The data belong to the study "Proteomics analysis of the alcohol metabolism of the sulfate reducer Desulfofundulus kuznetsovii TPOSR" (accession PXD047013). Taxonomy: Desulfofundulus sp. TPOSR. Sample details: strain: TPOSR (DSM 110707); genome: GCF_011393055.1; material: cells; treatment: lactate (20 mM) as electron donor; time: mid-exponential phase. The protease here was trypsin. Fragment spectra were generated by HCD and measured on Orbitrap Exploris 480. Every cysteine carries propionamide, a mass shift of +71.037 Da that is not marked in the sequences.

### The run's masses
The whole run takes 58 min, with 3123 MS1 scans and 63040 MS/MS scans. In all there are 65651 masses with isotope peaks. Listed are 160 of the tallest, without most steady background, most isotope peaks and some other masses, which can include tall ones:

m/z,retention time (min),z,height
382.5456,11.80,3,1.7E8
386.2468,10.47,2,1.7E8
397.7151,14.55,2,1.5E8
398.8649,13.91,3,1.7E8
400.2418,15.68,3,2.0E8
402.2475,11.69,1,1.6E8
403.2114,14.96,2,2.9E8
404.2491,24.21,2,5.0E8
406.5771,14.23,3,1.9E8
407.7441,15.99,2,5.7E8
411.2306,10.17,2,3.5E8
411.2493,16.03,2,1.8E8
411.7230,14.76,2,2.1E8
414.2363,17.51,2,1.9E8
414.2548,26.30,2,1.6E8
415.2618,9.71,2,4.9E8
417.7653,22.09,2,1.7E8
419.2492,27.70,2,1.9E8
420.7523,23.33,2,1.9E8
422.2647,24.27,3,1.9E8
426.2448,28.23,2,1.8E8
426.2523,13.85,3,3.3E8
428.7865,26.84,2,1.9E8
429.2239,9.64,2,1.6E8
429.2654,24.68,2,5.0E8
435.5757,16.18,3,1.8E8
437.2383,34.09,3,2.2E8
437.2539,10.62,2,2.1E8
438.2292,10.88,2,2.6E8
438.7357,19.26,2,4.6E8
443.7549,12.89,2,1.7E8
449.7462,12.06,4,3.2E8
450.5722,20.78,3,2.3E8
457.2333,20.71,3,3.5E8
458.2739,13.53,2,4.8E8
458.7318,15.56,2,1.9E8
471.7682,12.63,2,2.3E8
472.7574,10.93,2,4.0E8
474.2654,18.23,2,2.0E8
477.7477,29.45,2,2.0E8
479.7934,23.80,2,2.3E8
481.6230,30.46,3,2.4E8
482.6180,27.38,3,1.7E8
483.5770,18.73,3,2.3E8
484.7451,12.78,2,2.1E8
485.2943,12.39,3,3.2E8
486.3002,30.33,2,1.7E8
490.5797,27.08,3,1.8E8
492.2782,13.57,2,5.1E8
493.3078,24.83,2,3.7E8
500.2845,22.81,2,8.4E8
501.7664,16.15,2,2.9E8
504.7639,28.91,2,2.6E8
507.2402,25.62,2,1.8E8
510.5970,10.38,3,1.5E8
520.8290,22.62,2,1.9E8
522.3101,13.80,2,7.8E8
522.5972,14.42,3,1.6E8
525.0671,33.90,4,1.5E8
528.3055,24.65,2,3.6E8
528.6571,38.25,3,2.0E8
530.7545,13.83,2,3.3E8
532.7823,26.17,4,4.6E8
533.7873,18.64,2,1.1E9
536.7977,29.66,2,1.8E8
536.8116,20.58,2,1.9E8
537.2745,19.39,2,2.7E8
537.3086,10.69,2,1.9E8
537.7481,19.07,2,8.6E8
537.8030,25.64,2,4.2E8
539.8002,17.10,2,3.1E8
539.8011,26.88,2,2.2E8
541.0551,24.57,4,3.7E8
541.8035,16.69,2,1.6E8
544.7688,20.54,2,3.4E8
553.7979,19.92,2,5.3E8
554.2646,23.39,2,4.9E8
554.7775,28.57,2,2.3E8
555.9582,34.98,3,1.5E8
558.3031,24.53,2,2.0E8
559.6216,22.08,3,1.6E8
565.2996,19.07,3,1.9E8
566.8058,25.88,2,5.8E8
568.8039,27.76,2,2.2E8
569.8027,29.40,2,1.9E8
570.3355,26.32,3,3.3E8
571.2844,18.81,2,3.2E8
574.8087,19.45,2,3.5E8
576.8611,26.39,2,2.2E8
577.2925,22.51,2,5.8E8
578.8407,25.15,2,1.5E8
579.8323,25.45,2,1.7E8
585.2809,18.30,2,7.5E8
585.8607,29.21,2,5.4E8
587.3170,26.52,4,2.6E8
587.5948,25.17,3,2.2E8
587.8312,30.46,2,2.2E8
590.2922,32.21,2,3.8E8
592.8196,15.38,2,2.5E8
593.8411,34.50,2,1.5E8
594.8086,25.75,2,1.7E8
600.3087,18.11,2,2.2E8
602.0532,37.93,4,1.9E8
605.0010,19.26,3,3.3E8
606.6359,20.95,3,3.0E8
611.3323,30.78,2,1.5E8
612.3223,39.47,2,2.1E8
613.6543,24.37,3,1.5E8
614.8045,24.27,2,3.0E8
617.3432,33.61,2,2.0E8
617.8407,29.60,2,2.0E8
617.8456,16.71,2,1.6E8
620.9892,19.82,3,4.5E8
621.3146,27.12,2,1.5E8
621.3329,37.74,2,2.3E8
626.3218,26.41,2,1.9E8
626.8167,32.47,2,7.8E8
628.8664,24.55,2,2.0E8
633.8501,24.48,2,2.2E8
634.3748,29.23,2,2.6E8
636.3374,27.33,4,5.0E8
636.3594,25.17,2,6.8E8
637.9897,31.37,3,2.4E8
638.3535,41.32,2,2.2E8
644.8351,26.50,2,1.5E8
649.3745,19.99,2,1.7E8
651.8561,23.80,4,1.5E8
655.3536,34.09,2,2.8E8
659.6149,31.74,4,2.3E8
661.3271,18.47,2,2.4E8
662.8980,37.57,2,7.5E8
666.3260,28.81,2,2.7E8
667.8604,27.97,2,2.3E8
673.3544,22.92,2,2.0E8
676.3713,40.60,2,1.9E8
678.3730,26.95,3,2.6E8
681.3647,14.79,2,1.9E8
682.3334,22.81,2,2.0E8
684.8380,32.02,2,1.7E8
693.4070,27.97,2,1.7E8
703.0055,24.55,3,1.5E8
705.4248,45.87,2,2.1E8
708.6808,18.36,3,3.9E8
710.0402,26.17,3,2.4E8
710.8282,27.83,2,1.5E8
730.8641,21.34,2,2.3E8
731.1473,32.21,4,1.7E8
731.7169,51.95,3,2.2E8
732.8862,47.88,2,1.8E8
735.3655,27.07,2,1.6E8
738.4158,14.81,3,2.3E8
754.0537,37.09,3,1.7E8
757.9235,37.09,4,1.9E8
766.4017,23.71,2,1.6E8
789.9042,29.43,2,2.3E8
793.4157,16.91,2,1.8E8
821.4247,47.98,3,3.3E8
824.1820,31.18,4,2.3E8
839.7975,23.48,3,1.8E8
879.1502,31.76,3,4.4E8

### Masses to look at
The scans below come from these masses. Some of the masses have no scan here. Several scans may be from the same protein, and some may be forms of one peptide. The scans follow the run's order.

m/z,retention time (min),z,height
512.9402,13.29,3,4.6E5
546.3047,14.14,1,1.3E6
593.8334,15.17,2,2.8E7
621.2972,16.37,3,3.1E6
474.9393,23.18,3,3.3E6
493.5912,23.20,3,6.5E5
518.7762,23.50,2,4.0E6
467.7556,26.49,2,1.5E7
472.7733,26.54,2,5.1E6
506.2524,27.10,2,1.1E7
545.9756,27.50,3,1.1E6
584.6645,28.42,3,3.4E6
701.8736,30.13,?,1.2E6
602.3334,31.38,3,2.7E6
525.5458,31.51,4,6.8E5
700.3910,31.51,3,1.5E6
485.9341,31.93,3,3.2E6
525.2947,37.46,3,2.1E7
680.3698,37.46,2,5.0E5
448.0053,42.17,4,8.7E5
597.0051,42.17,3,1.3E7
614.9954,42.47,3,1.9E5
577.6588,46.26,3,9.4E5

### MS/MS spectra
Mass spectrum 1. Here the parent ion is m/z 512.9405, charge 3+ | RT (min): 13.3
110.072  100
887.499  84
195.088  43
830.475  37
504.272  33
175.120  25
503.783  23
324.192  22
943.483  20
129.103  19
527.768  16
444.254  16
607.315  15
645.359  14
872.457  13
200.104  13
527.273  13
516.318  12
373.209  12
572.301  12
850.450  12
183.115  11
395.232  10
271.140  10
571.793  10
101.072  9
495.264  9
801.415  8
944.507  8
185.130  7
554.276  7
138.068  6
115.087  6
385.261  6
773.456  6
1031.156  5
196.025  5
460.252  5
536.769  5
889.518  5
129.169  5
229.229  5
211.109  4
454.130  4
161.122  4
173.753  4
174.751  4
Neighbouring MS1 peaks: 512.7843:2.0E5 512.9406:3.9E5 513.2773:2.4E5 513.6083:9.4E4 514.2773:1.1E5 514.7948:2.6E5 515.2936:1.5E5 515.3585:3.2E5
Fragment ions: none
Best match: no confident match

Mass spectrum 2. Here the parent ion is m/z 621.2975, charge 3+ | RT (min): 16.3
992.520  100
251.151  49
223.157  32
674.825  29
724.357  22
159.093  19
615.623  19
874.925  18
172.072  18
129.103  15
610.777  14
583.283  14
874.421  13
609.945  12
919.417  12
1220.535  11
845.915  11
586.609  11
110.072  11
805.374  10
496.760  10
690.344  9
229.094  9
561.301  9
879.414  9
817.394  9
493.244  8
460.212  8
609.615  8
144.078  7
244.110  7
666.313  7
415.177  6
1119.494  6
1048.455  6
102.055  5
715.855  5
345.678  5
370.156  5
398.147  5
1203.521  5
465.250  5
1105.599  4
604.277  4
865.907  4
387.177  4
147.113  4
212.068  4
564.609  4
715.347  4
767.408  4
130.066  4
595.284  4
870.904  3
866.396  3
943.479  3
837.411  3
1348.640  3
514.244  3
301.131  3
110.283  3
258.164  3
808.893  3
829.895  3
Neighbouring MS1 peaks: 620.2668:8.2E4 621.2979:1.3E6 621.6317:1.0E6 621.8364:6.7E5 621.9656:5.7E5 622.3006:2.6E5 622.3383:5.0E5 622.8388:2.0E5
Fragment ions: 674.83: y11++, 724.36: y12++, 159.09: imm(W), 615.62: prec-NH3+++, 874.93: y15++ iso1, 172.07: b2, 129.10: y1-H2O, 610.78: y10++, 583.28: y15+++, 874.42: y15++, 919.42: y7, 1220.54: y10, 845.92: y14++, 805.37: y6, 690.34: y5, 229.09: b3, 561.30: y4, 817.39: y13++, 460.21: y7++, 144.08: a2, 244.11: int(GW), 666.31: y11-NH3++, 415.18: b4, 1119.49: y9, 1048.46: y8, 102.06: imm(E), 715.86: y12-H2O++ iso1, 345.68: y5++, 398.15: b4-NH3, 1203.52: y10-NH3, 865.91: y15-NH3++, 387.18: a4, 147.11: y1, 212.07: b3-NH3, 715.35: y12-H2O++, 130.07: y2-NH3++, 943.48: b9, 1348.64: y11, 514.24: b5, 301.13: int(GGW), 808.89: y13-NH3++
Best match: NGGWVKTAENDEEREK, very strong

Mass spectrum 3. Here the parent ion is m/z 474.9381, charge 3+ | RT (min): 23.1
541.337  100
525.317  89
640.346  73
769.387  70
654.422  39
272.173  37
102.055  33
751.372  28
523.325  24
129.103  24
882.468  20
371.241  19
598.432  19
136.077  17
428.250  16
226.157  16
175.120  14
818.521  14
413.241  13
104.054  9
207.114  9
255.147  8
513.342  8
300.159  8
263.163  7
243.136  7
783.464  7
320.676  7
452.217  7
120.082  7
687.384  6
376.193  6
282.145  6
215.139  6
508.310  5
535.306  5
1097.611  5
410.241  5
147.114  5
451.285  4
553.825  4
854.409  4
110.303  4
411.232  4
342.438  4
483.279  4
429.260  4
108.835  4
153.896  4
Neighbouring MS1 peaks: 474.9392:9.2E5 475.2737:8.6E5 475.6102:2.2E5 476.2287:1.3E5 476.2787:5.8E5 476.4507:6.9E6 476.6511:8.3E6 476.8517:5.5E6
Fragment ions: 541.34: b5, 525.32: y5, 640.35: y6, 769.39: y7, 654.42: b6, 272.17: y2, 102.06: imm(E), 751.37: y7-H2O, 523.33: b5-H2O, 882.47: y8, 371.24: y3, 428.25: b4, 226.16: b2, 175.12: y1, 413.24: int(PTTI), 255.15: y2-NH3, 513.34: a5, 300.16: int(PTT), 263.16: y5++, 243.14: int(LE), 783.46: b7, 320.68: y6++, 376.19: y7-H2O++, 282.15: int(PTT-H2O), 215.14: int(TI), 410.24: b4-H2O
Best match: KPTTILEDAT(-18.01)VPR, strong

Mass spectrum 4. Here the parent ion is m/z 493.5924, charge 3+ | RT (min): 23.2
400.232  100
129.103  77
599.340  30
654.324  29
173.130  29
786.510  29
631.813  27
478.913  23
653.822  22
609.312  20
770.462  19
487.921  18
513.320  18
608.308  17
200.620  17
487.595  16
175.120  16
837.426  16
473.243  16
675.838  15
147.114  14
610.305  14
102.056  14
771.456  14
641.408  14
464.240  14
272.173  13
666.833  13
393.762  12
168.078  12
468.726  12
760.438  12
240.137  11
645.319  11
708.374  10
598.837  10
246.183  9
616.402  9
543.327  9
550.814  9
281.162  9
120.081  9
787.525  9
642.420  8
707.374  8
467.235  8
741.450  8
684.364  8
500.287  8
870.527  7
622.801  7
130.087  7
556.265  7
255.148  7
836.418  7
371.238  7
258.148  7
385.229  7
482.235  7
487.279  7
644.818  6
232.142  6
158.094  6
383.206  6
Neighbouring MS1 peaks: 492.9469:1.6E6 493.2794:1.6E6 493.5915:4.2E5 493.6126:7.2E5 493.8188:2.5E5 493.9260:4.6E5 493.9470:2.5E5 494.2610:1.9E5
Fragment ions: 487.92: prec-NH3+++, 175.12: y1, 675.84: y12++, 272.17: y2, 666.83: y12-H2O++, 468.73: b8++, 543.33: y5, 255.15: y2-NH3, 371.24: y3, 158.09: y1-NH3
Best match: KPTTILEDATVPR + a calcium ion in place of two protons (+37.947 Da) (site open), weak

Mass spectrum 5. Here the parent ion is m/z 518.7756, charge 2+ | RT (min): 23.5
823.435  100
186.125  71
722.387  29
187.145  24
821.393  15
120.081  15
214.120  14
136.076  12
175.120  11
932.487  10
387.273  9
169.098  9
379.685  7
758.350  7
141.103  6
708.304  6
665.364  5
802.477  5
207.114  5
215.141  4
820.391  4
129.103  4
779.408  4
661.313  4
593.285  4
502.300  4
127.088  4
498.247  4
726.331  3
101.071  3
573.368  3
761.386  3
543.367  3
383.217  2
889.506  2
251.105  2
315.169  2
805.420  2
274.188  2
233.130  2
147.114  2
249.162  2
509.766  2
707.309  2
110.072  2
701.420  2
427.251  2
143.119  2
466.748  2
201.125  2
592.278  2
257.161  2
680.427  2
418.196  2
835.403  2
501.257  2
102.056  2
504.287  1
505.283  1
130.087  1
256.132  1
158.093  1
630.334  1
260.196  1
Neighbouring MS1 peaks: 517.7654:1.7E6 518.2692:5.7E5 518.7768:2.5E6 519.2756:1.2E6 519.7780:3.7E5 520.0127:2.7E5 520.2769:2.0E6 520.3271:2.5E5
Fragment ions: 823.44: y7, 186.13: a2, 722.39: y6, 214.12: b2, 136.08: imm(Y), 175.12: y1, 387.27: y3, 665.36: y5, 502.30: y4, 315.17: b3, 805.42: y7-H2O, 274.19: y2, 201.13: int(VT), 257.16: y2-NH3, 158.09: y1-NH3
Best match: NVTGYDLVR, very strong

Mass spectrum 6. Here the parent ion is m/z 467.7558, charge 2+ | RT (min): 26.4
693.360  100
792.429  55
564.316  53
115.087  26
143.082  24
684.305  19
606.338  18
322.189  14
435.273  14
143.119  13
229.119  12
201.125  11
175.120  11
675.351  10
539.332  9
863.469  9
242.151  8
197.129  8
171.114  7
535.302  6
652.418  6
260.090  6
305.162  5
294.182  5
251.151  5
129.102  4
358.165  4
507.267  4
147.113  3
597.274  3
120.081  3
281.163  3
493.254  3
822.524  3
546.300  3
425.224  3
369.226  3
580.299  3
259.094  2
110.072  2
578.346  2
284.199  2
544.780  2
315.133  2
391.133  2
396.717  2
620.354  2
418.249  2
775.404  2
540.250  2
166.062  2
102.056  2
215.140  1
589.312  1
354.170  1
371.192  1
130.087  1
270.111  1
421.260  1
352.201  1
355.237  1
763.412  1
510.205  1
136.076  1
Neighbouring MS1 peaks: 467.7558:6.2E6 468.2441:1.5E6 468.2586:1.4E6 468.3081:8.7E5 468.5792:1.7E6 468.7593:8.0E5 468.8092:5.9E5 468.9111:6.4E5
Fragment ions: 693.36: y5, 792.43: y6, 564.32: y4, 115.09: a2, 143.08: b2, 322.19: y2, 435.27: y3, 229.12: int(VE), 201.13: int(VE-CO), 175.12: y1, 675.35: y5-H2O, 863.47: y7, 242.15: b3, 305.16: y2-NH3, 358.17: int(VEE), 120.08: imm(F), 546.30: y4-H2O, 259.09: int(EE), 396.72: y6++, 418.25: y3-NH3, 775.40: y6-NH3, 102.06: imm(E), 371.19: b4
Best match: AAVEEIFR, very strong
Probable co-eluting peptide: IGIIAVPPR, 2+, precursor 468.31. Ions: 171.11: b2, 284.20: b3, 369.23: y3, 539.33: y5, 652.42: y6, 822.52: y8

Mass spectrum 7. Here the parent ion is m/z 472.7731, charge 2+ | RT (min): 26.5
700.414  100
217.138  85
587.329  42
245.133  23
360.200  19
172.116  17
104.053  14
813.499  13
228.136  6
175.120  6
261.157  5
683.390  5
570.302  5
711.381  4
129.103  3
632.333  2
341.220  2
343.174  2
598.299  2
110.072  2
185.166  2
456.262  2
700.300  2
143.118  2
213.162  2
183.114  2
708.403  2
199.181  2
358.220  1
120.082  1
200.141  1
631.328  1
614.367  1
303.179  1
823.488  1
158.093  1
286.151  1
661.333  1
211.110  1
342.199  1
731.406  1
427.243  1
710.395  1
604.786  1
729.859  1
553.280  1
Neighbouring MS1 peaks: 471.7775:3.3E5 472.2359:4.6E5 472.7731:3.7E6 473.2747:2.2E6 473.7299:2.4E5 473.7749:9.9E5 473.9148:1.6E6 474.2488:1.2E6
Fragment ions: 700.41: y6, 217.14: a2, 587.33: y5, 245.13: b2, 360.20: y3, 104.05: imm(M), 813.50: y7, 228.14: int(LN), 175.12: y1, 683.39: y6-NH3, 570.30: y5-NH3, 341.22: int(ILN), 343.17: y3-NH3, 456.26: y4-NH3, 358.22: b3, 200.14: int(LN-CO), 303.18: y2, 158.09: y1-NH3, 286.15: y2-NH3, 342.20: y6-NH3++
Best match: MILNIGQR, very strong

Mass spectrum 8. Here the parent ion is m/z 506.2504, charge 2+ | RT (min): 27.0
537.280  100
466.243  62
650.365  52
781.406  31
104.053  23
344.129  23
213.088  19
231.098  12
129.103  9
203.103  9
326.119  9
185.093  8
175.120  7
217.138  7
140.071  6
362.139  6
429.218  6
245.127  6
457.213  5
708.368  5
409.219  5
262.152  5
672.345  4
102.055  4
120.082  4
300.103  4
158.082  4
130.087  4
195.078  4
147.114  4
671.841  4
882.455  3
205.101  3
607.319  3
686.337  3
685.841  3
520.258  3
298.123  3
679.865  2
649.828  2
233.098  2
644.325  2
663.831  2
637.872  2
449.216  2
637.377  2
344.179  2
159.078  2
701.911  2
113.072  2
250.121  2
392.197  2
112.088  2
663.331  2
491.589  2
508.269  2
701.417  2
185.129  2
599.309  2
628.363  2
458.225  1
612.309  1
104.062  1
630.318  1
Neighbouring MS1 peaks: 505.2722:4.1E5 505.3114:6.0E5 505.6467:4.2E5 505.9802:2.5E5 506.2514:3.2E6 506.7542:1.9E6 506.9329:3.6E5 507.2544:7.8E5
Fragment ions: 537.28: y5, 466.24: y4, 650.37: y6, 781.41: y7, 104.05: imm(M), 344.13: b3-H2O, 213.09: b2-H2O, 231.10: b2, 203.10: a2, 175.12: y1, 362.14: b3, 245.13: y2-NH3, 457.21: b4-H2O, 409.22: y3, 262.15: y2, 102.06: a1, 120.08: imm(F), 882.46: y8, 205.10: int(TM-CO), 520.26: y5-NH3, 233.10: int(TM), 449.22: y4-NH3, 392.20: y3-NH3, 112.09: imm(R-NH3), 185.13: int(LA)
Best match: ETMLAGFSR, very strong

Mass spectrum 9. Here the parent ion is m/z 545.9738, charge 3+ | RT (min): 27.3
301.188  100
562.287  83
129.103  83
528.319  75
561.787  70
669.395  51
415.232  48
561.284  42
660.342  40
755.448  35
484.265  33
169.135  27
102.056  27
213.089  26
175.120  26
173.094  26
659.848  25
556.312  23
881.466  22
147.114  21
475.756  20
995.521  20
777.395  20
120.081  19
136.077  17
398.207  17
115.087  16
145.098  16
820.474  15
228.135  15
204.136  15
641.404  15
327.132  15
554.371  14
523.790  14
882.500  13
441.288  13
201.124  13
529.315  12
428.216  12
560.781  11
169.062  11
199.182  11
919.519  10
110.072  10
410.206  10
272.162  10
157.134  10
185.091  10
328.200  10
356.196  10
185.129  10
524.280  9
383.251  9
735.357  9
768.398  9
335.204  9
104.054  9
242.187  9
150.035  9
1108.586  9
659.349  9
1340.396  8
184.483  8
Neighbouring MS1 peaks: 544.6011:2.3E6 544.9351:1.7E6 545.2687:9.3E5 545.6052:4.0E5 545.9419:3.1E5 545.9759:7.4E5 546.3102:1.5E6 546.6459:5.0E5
Fragment ions: 301.19: y3, 129.10: y1-H2O, 528.32: y5, 669.40: b6, 415.23: y4, 755.45: y7, 484.27: y9++, 659.85: b12-NH3++, 881.47: b8, 147.11: y1, 475.76: y9-NH3++, 995.52: b9, 398.21: y4-NH3, 204.14: y2, 641.40: y6, 327.13: int(PDN), 554.37: b5, 441.29: b4, 428.22: int(QALD), 328.20: int(KQA), 335.20: b6++, 242.19: b2, 1108.59: b10
Best match: IKQALDPDNLLNPGK, strong

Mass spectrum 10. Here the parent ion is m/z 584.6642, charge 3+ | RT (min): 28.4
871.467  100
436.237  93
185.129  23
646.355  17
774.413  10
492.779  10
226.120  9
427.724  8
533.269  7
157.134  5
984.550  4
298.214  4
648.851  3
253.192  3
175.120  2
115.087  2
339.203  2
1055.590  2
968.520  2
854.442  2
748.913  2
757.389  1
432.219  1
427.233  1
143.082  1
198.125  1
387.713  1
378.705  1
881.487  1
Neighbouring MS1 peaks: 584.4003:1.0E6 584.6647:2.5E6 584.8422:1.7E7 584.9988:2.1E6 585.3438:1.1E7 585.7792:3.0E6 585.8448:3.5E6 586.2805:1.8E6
Fragment ions: 648.85: y14++, 115.09: a2, 968.52: y10, 748.91: y16++, 143.08: b2, 881.49: y9
Best match: AALSLGGTLSGEHGIGIAK, strong
Probable co-eluting peptide: LAIPQLTQER, 2+, precursor 584.84. Ions: 175.12: y1, 185.13: b2, 298.21: b3, 432.22: y3, 533.27: y4, 646.36: y5, 774.41: y6, 871.47: y7, 984.55: y8, 1055.59: y9

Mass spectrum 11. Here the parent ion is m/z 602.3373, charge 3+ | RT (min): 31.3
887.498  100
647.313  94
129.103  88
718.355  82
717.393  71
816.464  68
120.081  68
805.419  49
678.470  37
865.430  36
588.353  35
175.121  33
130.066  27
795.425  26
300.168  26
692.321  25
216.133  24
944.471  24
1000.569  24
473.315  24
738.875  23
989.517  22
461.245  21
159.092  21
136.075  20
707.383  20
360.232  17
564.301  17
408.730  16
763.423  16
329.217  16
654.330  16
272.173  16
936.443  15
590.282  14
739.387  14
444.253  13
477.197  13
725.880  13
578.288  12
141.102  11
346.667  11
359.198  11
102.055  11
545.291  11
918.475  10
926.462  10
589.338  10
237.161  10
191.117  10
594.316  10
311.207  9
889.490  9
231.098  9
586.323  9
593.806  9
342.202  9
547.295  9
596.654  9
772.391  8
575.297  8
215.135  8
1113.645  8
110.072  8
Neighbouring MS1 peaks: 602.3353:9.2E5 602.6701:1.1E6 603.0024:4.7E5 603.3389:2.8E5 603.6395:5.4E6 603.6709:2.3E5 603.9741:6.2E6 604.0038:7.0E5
Fragment ions: 887.50: y8, 717.39: y6, 816.46: y7, 805.42: b7, 588.35: y5, 175.12: y1, 795.43: y14++, 692.32: b6, 216.13: b2, 1000.57: y9, 473.32: y4, 738.88: y13++, 989.52: b9, 360.23: y3, 408.73: y7++, 329.22: b3, 444.25: y8++, 477.20: int(ITDM(+15.99)), 346.67: b6++, 359.20: y6++, 102.06: imm(E), 545.29: b5, 237.16: y4++, 311.21: b3-H2O, 596.65: prec-NH3+++, 1113.65: y10
Best match: SKITDM(+15.99)LLAVEDIGKR, very strong

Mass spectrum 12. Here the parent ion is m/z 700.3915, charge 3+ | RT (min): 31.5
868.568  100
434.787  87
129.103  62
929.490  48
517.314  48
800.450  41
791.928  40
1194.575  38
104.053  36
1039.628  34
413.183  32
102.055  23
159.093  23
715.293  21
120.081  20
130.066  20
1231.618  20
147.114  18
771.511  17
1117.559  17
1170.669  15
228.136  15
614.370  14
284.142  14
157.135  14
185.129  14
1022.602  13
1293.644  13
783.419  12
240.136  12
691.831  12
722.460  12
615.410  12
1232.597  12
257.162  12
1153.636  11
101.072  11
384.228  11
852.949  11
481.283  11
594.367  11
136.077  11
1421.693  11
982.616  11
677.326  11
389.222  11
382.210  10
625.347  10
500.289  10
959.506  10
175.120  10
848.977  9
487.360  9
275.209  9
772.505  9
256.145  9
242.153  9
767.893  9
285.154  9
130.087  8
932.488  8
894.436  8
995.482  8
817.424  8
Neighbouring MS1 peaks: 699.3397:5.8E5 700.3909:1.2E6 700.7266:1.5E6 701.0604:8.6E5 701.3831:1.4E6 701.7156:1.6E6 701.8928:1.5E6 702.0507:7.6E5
Fragment ions: 868.57: y8, 434.79: y8++, 129.10: y1-H2O, 929.49: b7, 517.31: b4, 800.45: b6, 791.93: y14++, 104.05: imm(M), 1039.63: y10, 413.18: int(PWE), 102.06: imm(E), 159.09: imm(W), 715.29: int(PWEMGN), 120.08: b2-H2O++, 147.11: y1, 771.51: y7, 1117.56: b9, 1170.67: y11, 228.14: int(VQ), 614.37: b5, 284.14: int(PW), 1022.60: y10-NH3, 783.42: b6-NH3, 240.14: b2-NH3, 257.16: b2, 1153.64: y11-NH3, 101.07: imm(Q), 384.23: int(GVQV), 481.28: int(PGVQV), 594.37: int(PGVQVL), 982.62: y9, 389.22: int(QFL), 382.21: int(PGVQ), 500.29: b4-NH3, 487.36: y4, 275.21: y2, 256.15: int(PW-CO), 130.09: y1-NH3
Best match: KQFLPWEMGNPGVQVLKK, very strong
Probable co-eluting peptide: LAGGVAVIQVGAATETEMKEK, 3+, precursor 701.38. Ions: 185.13: b2, 242.15: b3, 995.48: y8, 1194.58: y11, 1293.64: y12, 1421.69: y13

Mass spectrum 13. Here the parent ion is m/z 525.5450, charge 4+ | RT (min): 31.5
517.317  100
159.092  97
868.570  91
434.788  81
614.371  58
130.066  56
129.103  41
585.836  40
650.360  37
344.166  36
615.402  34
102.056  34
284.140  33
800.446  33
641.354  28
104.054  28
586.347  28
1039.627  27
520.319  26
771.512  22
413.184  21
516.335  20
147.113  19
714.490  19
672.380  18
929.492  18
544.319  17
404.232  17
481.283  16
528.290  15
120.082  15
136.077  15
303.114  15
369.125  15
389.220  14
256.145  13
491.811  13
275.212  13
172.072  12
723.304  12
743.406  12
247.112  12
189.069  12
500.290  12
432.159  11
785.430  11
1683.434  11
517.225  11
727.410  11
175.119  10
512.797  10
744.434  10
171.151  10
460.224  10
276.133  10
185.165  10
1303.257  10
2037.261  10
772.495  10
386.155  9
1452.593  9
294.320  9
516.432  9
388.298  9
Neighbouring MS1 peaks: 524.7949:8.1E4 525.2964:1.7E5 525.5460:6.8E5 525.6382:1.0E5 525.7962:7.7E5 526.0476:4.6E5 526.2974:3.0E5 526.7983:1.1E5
Same neutral mass as scan 12, in a different charge state and at about the same time. The peaks in common include that scan's b6, b7, y1, y2, y7, y8, y8++ and y10.
Fragment ions: 517.32: b4, 159.09: imm(W), 868.57: y8, 434.79: y8++, 614.37: b5, 129.10: y1-H2O, 585.84: y11++, 650.36: y12++, 102.06: imm(E), 284.14: int(PW), 800.45: b6, 641.35: y12-H2O++, 104.05: imm(M), 1039.63: y10, 520.32: y10++, 771.51: y7, 413.18: int(PWE), 147.11: y1, 714.49: y6, 929.49: b7, 404.23: b3, 481.28: int(PGVQV), 528.29: y14+++, 120.08: imm(F), 303.11: int(MGN), 389.22: int(QFL), 256.15: int(PW-CO), 491.81: y9++, 275.21: y2, 172.07: int(GN), 743.41: y13++, 189.07: int(MG), 500.29: b4-NH3, 432.16: int(EMGN), 388.30: y3
Best match: KQFLPWEMGNPGVQVLKK, very strong

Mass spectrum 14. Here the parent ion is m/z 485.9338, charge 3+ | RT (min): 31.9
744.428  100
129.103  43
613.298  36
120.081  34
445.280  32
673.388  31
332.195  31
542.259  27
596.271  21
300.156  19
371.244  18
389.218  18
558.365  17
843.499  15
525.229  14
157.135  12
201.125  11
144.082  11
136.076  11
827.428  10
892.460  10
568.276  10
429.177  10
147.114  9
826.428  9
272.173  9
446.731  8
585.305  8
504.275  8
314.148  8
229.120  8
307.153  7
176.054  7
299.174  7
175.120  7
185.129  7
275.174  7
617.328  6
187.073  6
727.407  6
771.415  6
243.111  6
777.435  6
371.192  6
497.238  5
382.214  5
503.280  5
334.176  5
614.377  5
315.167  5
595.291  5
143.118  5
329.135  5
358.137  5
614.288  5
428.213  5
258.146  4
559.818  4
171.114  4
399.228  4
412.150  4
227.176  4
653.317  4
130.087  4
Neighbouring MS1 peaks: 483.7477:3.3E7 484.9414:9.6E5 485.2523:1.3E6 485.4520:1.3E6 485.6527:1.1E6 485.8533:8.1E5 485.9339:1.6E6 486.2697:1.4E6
Fragment ions: 744.43: y7, 129.10: y1-H2O, 613.30: b7, 445.28: y4, 673.39: y6, 332.20: y3, 542.26: b6, 596.27: b7-NH3, 300.16: b3, 558.37: y5, 843.50: y8, 525.23: b6-NH3, 157.14: a2, 201.13: int(DI-CO), 147.11: y1, 585.31: a7, 314.15: int(AGNA), 229.12: int(DI), 299.17: int(IGQ), 185.13: b2, 275.17: y2, 187.07: int(AD), 727.41: y7-NH3, 243.11: int(AGN), 371.19: b4, 315.17: y3-NH3, 595.29: b7-H2O, 143.12: int(AV-CO), 358.14: int(DAGN), 428.21: b5, 258.15: y2-NH3, 171.11: int(AV), 399.23: int(VADI), 227.18: int(II), 130.09: y1-NH3
Best match: LADAGNAVADIIGQK, very strong

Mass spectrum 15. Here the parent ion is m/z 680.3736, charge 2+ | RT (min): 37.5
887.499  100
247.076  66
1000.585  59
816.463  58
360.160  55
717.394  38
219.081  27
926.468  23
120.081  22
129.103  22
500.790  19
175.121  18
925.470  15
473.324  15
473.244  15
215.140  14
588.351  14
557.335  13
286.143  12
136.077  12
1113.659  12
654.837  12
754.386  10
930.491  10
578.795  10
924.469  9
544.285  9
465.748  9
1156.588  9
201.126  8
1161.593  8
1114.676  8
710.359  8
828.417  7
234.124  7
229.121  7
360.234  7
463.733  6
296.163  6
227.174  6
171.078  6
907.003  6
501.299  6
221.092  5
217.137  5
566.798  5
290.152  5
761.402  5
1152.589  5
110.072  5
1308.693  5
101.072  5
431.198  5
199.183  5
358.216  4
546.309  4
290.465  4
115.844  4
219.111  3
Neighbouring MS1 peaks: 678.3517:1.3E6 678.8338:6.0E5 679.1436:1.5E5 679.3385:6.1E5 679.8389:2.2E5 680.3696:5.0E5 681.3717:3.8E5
Compared with scan 11, the neutral mass is about 445.26 Da lighter. The peaks in common include that scan's y3, y4, y5, y6, y7, y8, y9 and y10. Moved by the same mass: that scan's b7 to 360.16 (b3 here).
Fragment ions: 887.50: y8, 247.08: b2, 1000.59: y9, 816.46: y7, 360.16: b3, 717.39: y6, 219.08: a2, 500.79: y9++, 175.12: y1, 473.32: y4, 473.24: b4, 588.35: y5, 557.34: y10++, 286.14: int(DIG), 1113.66: y10, 754.39: b7-H2O, 544.29: b5, 201.13: int(VE-CO), 229.12: int(VE), 360.23: y3, 227.17: int(LL), 199.18: int(LL-CO), 358.22: int(MLL)
Best match: DMLLAVEDIGKR, very strong

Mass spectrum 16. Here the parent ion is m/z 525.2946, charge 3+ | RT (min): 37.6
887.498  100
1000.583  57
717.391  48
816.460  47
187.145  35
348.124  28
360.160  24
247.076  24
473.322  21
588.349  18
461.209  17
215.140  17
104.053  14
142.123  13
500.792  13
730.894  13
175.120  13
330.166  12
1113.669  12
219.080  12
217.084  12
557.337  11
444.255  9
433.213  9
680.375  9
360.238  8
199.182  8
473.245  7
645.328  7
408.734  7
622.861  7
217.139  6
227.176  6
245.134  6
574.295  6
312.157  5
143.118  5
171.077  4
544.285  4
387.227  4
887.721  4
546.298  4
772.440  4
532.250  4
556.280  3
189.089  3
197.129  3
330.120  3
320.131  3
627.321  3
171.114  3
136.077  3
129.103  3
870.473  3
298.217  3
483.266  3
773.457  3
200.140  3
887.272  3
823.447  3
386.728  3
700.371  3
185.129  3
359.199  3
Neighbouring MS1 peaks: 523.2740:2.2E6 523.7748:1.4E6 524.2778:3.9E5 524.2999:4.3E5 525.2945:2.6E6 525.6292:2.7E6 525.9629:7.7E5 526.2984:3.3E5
Relative to scan 15, this peptide measures about 214.13 Da heavier. The two peak together, so the shorter may have broken off the longer in the ion source. The peaks in common include that scan's y5, y6, y7, y8, y9, y9++, y10 and y10++. Shifted by that mass: scan 15's b2 to 461.21 (b4 here), b3 to 574.30 (b5 here).
Fragment ions: 887.50: y8, 1000.58: y9, 717.39: y6, 816.46: y7, 187.15: a2, 348.12: int(TDM), 360.16: int(DML), 247.08: int(DM), 473.32: y4, 588.35: y5, 461.21: b4, 215.14: b2, 104.05: imm(M), 500.79: y9++, 730.89: y13++, 175.12: y1, 330.17: b3, 1113.67: y10, 219.08: int(DM-CO), 217.08: int(TD), 557.34: y10++, 444.26: y8++, 433.21: a4, 680.38: y12++, 360.24: y3, 199.18: int(LL-CO), 473.25: int(DMLL), 408.73: y7++, 622.86: y11++, 217.14: int(ML-CO), 227.18: int(LL), 245.13: int(ML), 574.30: b5, 312.16: b3-H2O, 143.12: int(AV-CO), 546.30: a5, 556.28: b5-H2O, 189.09: int(TD-CO), 197.13: b2-H2O, 171.11: int(AV), 870.47: y8-NH3, 185.13: int(LA), 359.20: y6++
Best match: ITDMLLAVEDIGKR, very strong

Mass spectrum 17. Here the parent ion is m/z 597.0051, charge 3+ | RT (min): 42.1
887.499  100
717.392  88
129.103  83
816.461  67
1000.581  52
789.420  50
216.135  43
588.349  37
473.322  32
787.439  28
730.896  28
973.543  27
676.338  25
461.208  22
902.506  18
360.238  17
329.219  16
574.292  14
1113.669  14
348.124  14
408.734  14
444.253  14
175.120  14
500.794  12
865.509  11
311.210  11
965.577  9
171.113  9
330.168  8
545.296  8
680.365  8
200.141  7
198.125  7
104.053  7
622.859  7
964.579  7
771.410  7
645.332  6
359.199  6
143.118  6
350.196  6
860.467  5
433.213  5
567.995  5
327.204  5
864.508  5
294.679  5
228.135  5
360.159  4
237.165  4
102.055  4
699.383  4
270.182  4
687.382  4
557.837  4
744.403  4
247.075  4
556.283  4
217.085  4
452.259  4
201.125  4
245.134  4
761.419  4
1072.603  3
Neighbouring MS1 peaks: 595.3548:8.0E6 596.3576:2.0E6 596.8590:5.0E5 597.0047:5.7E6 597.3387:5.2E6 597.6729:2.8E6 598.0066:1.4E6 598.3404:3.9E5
Compared with scan 11, this peptide measures about 16.00 Da lighter. The peaks in common include that scan's y6, y6++, y7, y7++, y8, y8++, y9 and y10. Moved by the same mass, divided by the ion's charge: scan 11's b6 to 676.34, b7 to 789.42, y14++ to 787.44.
Fragment ions: 887.50: y8, 717.39: y6, 816.46: y7, 1000.58: y9, 789.42: b7, 216.14: b2, 588.35: y5, 473.32: y4, 787.44: y14++, 730.90: y13++, 973.54: b9, 676.34: b6, 461.21: int(ITDM), 902.51: b8, 360.24: y3, 329.22: b3, 1113.67: y10, 348.12: int(TDM), 408.73: y7++, 444.25: y8++, 175.12: y1, 500.79: y9++, 311.21: b3-H2O, 171.11: int(AV), 330.17: int(ITD), 545.30: b5, 680.37: y12++, 198.13: b2-H2O, 104.05: imm(M), 622.86: y11++, 771.41: b7-H2O, 359.20: y6++, 143.12: int(AV-CO), 350.20: y6-H2O++, 568.00: y15+++, 294.68: y5++, 360.16: int(DML), 237.17: y4++, 102.06: imm(E), 699.38: y6-H2O, 247.08: int(DM), 217.09: int(TD), 245.13: int(ML), 1072.60: b10
Best match: SKITDMLLAVEDIGKR, very strong

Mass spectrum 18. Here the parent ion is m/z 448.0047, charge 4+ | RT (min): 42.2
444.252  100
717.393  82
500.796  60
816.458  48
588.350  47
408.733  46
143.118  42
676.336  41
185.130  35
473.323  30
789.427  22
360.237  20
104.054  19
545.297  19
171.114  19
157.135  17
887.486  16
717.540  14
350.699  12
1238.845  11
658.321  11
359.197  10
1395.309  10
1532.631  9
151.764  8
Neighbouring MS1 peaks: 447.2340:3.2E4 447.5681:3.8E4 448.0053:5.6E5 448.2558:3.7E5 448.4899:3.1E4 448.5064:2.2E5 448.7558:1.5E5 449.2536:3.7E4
The same neutral mass as scan 17, in a different charge state and at about the same time. Recurring here: that scan's y5, y6, y6++, y7, y7++, y8, y8++ and y9++.
Fragment ions: 444.25: y8++, 717.39: y6, 500.80: y9++, 816.46: y7, 588.35: y5, 408.73: y7++, 143.12: int(AV-CO), 676.34: b6, 185.13: int(LA), 473.32: y4, 789.43: b7, 360.24: y3, 104.05: imm(M), 545.30: b5, 171.11: int(AV), 157.14: int(LA-CO), 887.49: y8, 658.32: b6-H2O, 359.20: y6++
Best match: SKITDMLLAVEDIGKR, very strong

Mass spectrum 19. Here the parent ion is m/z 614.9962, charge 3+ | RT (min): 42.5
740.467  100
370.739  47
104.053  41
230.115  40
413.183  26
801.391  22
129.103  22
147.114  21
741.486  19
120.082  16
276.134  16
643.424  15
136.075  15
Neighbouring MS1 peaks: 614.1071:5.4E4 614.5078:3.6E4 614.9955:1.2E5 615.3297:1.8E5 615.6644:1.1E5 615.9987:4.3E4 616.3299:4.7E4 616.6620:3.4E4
Fragment ions: 740.47: y7, 370.74: y7++, 104.05: imm(M), 413.18: int(PWE), 801.39: b6, 129.10: y1-H2O, 147.11: y1, 120.08: imm(F), 276.13: b2, 643.42: y6
Best match: QFLPWEMGNPGVQVLK, strong

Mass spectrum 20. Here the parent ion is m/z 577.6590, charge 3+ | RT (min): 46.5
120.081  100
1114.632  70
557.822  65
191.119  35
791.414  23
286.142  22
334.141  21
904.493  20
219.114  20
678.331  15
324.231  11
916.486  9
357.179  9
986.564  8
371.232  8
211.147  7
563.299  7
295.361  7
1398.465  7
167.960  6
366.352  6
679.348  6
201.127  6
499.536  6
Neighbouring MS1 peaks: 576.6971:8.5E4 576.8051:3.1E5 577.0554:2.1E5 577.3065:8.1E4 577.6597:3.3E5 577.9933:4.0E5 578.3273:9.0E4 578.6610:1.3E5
Fragment ions: 120.08: imm(F), 1114.63: y9, 557.82: y9++, 191.12: a2, 791.41: y6, 286.14: int(DLG), 334.14: b3, 904.49: y7, 219.11: b2, 678.33: y5, 324.23: int(IPL), 357.18: int(ADLG), 211.15: int(IP), 563.30: y4
Best match: FADLGIPLLIDEMRK, very strong

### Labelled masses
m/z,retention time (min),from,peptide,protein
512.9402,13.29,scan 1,unknown,-
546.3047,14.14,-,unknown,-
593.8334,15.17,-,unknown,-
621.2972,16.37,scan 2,NGGWVKTAENDEEREK,Glycolate oxidase (A0A1M6KQQ4)
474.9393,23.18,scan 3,KPTTILEDAT(-18.01)VPR,Glycolate oxidase (A0A1M6KQQ4)
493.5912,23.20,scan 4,"KPTTILEDATVPR plus a calcium ion in place of two protons (+37.947 Da), site not determined (only a guess)","Glycolate oxidase (A0A1M6KQQ4), if the peptide is right"
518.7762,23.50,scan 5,NVTGYDLVR,Glycolate oxidase (A0A1M6KQQ4)
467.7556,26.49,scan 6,AAVEEIFR,Glycolate oxidase (A0A1M6KQQ4)
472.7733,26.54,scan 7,MILNIGQR,cheD
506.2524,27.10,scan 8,ETMLAGFSR,Glycolate oxidase (A0A1M6KQQ4)
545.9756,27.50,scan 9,IKQALDPDNLLNPGK,Glycolate oxidase (A0A1M6KQQ4)
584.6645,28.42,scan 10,AALSLGGTLSGEHGIGIAK,Glycolate oxidase (A0A1M6KQQ4)
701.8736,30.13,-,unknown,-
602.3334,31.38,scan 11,SKITDM(+15.99)LLAVEDIGKR,Glycolate oxidase (A0A1M6KQQ4)
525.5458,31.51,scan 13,KQFLPWEMGNPGVQVLKK,Glycolate oxidase (A0A1M6KQQ4)
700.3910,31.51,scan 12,KQFLPWEMGNPGVQVLKK,Glycolate oxidase (A0A1M6KQQ4)
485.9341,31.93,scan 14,LADAGNAVADIIGQK,Glycolate oxidase (A0A1M6KQQ4)
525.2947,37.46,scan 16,ITDMLLAVEDIGKR,Glycolate oxidase (A0A1M6KQQ4)
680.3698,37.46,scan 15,DMLLAVEDIGKR,Glycolate oxidase (A0A1M6KQQ4)
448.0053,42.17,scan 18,SKITDMLLAVEDIGKR,Glycolate oxidase (A0A1M6KQQ4)
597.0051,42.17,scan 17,SKITDMLLAVEDIGKR,Glycolate oxidase (A0A1M6KQQ4)
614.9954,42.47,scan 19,QFLPWEMGNPGVQVLK,Glycolate oxidase (A0A1M6KQQ4)
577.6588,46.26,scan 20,FADLGIPLLIDEMRK,cheD

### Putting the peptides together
- Scans 2, 3, 5, 6, 8, 9, 10, 11, 12, 13, 14, 15, 16, 17, 18 and 19: 13 peptides of Glycolate oxidase (SAMN02745219_02946, A0A1M6KQQ4, Desulfofundulus thermosubterraneus). These scans cover residues 187-195, 222-245, 303-318, 334-362 and 397-456 of its 461 residues. Scan 4 may belong here too.
- Scans 7 and 20: 2 peptides of Probable chemoreceptor glutamine deamidase CheD (cheD, A0A1M6FV54, Desulfofundulus thermosubterraneus). These scans cover residues 72-86 and 112-119 of its 169 residues.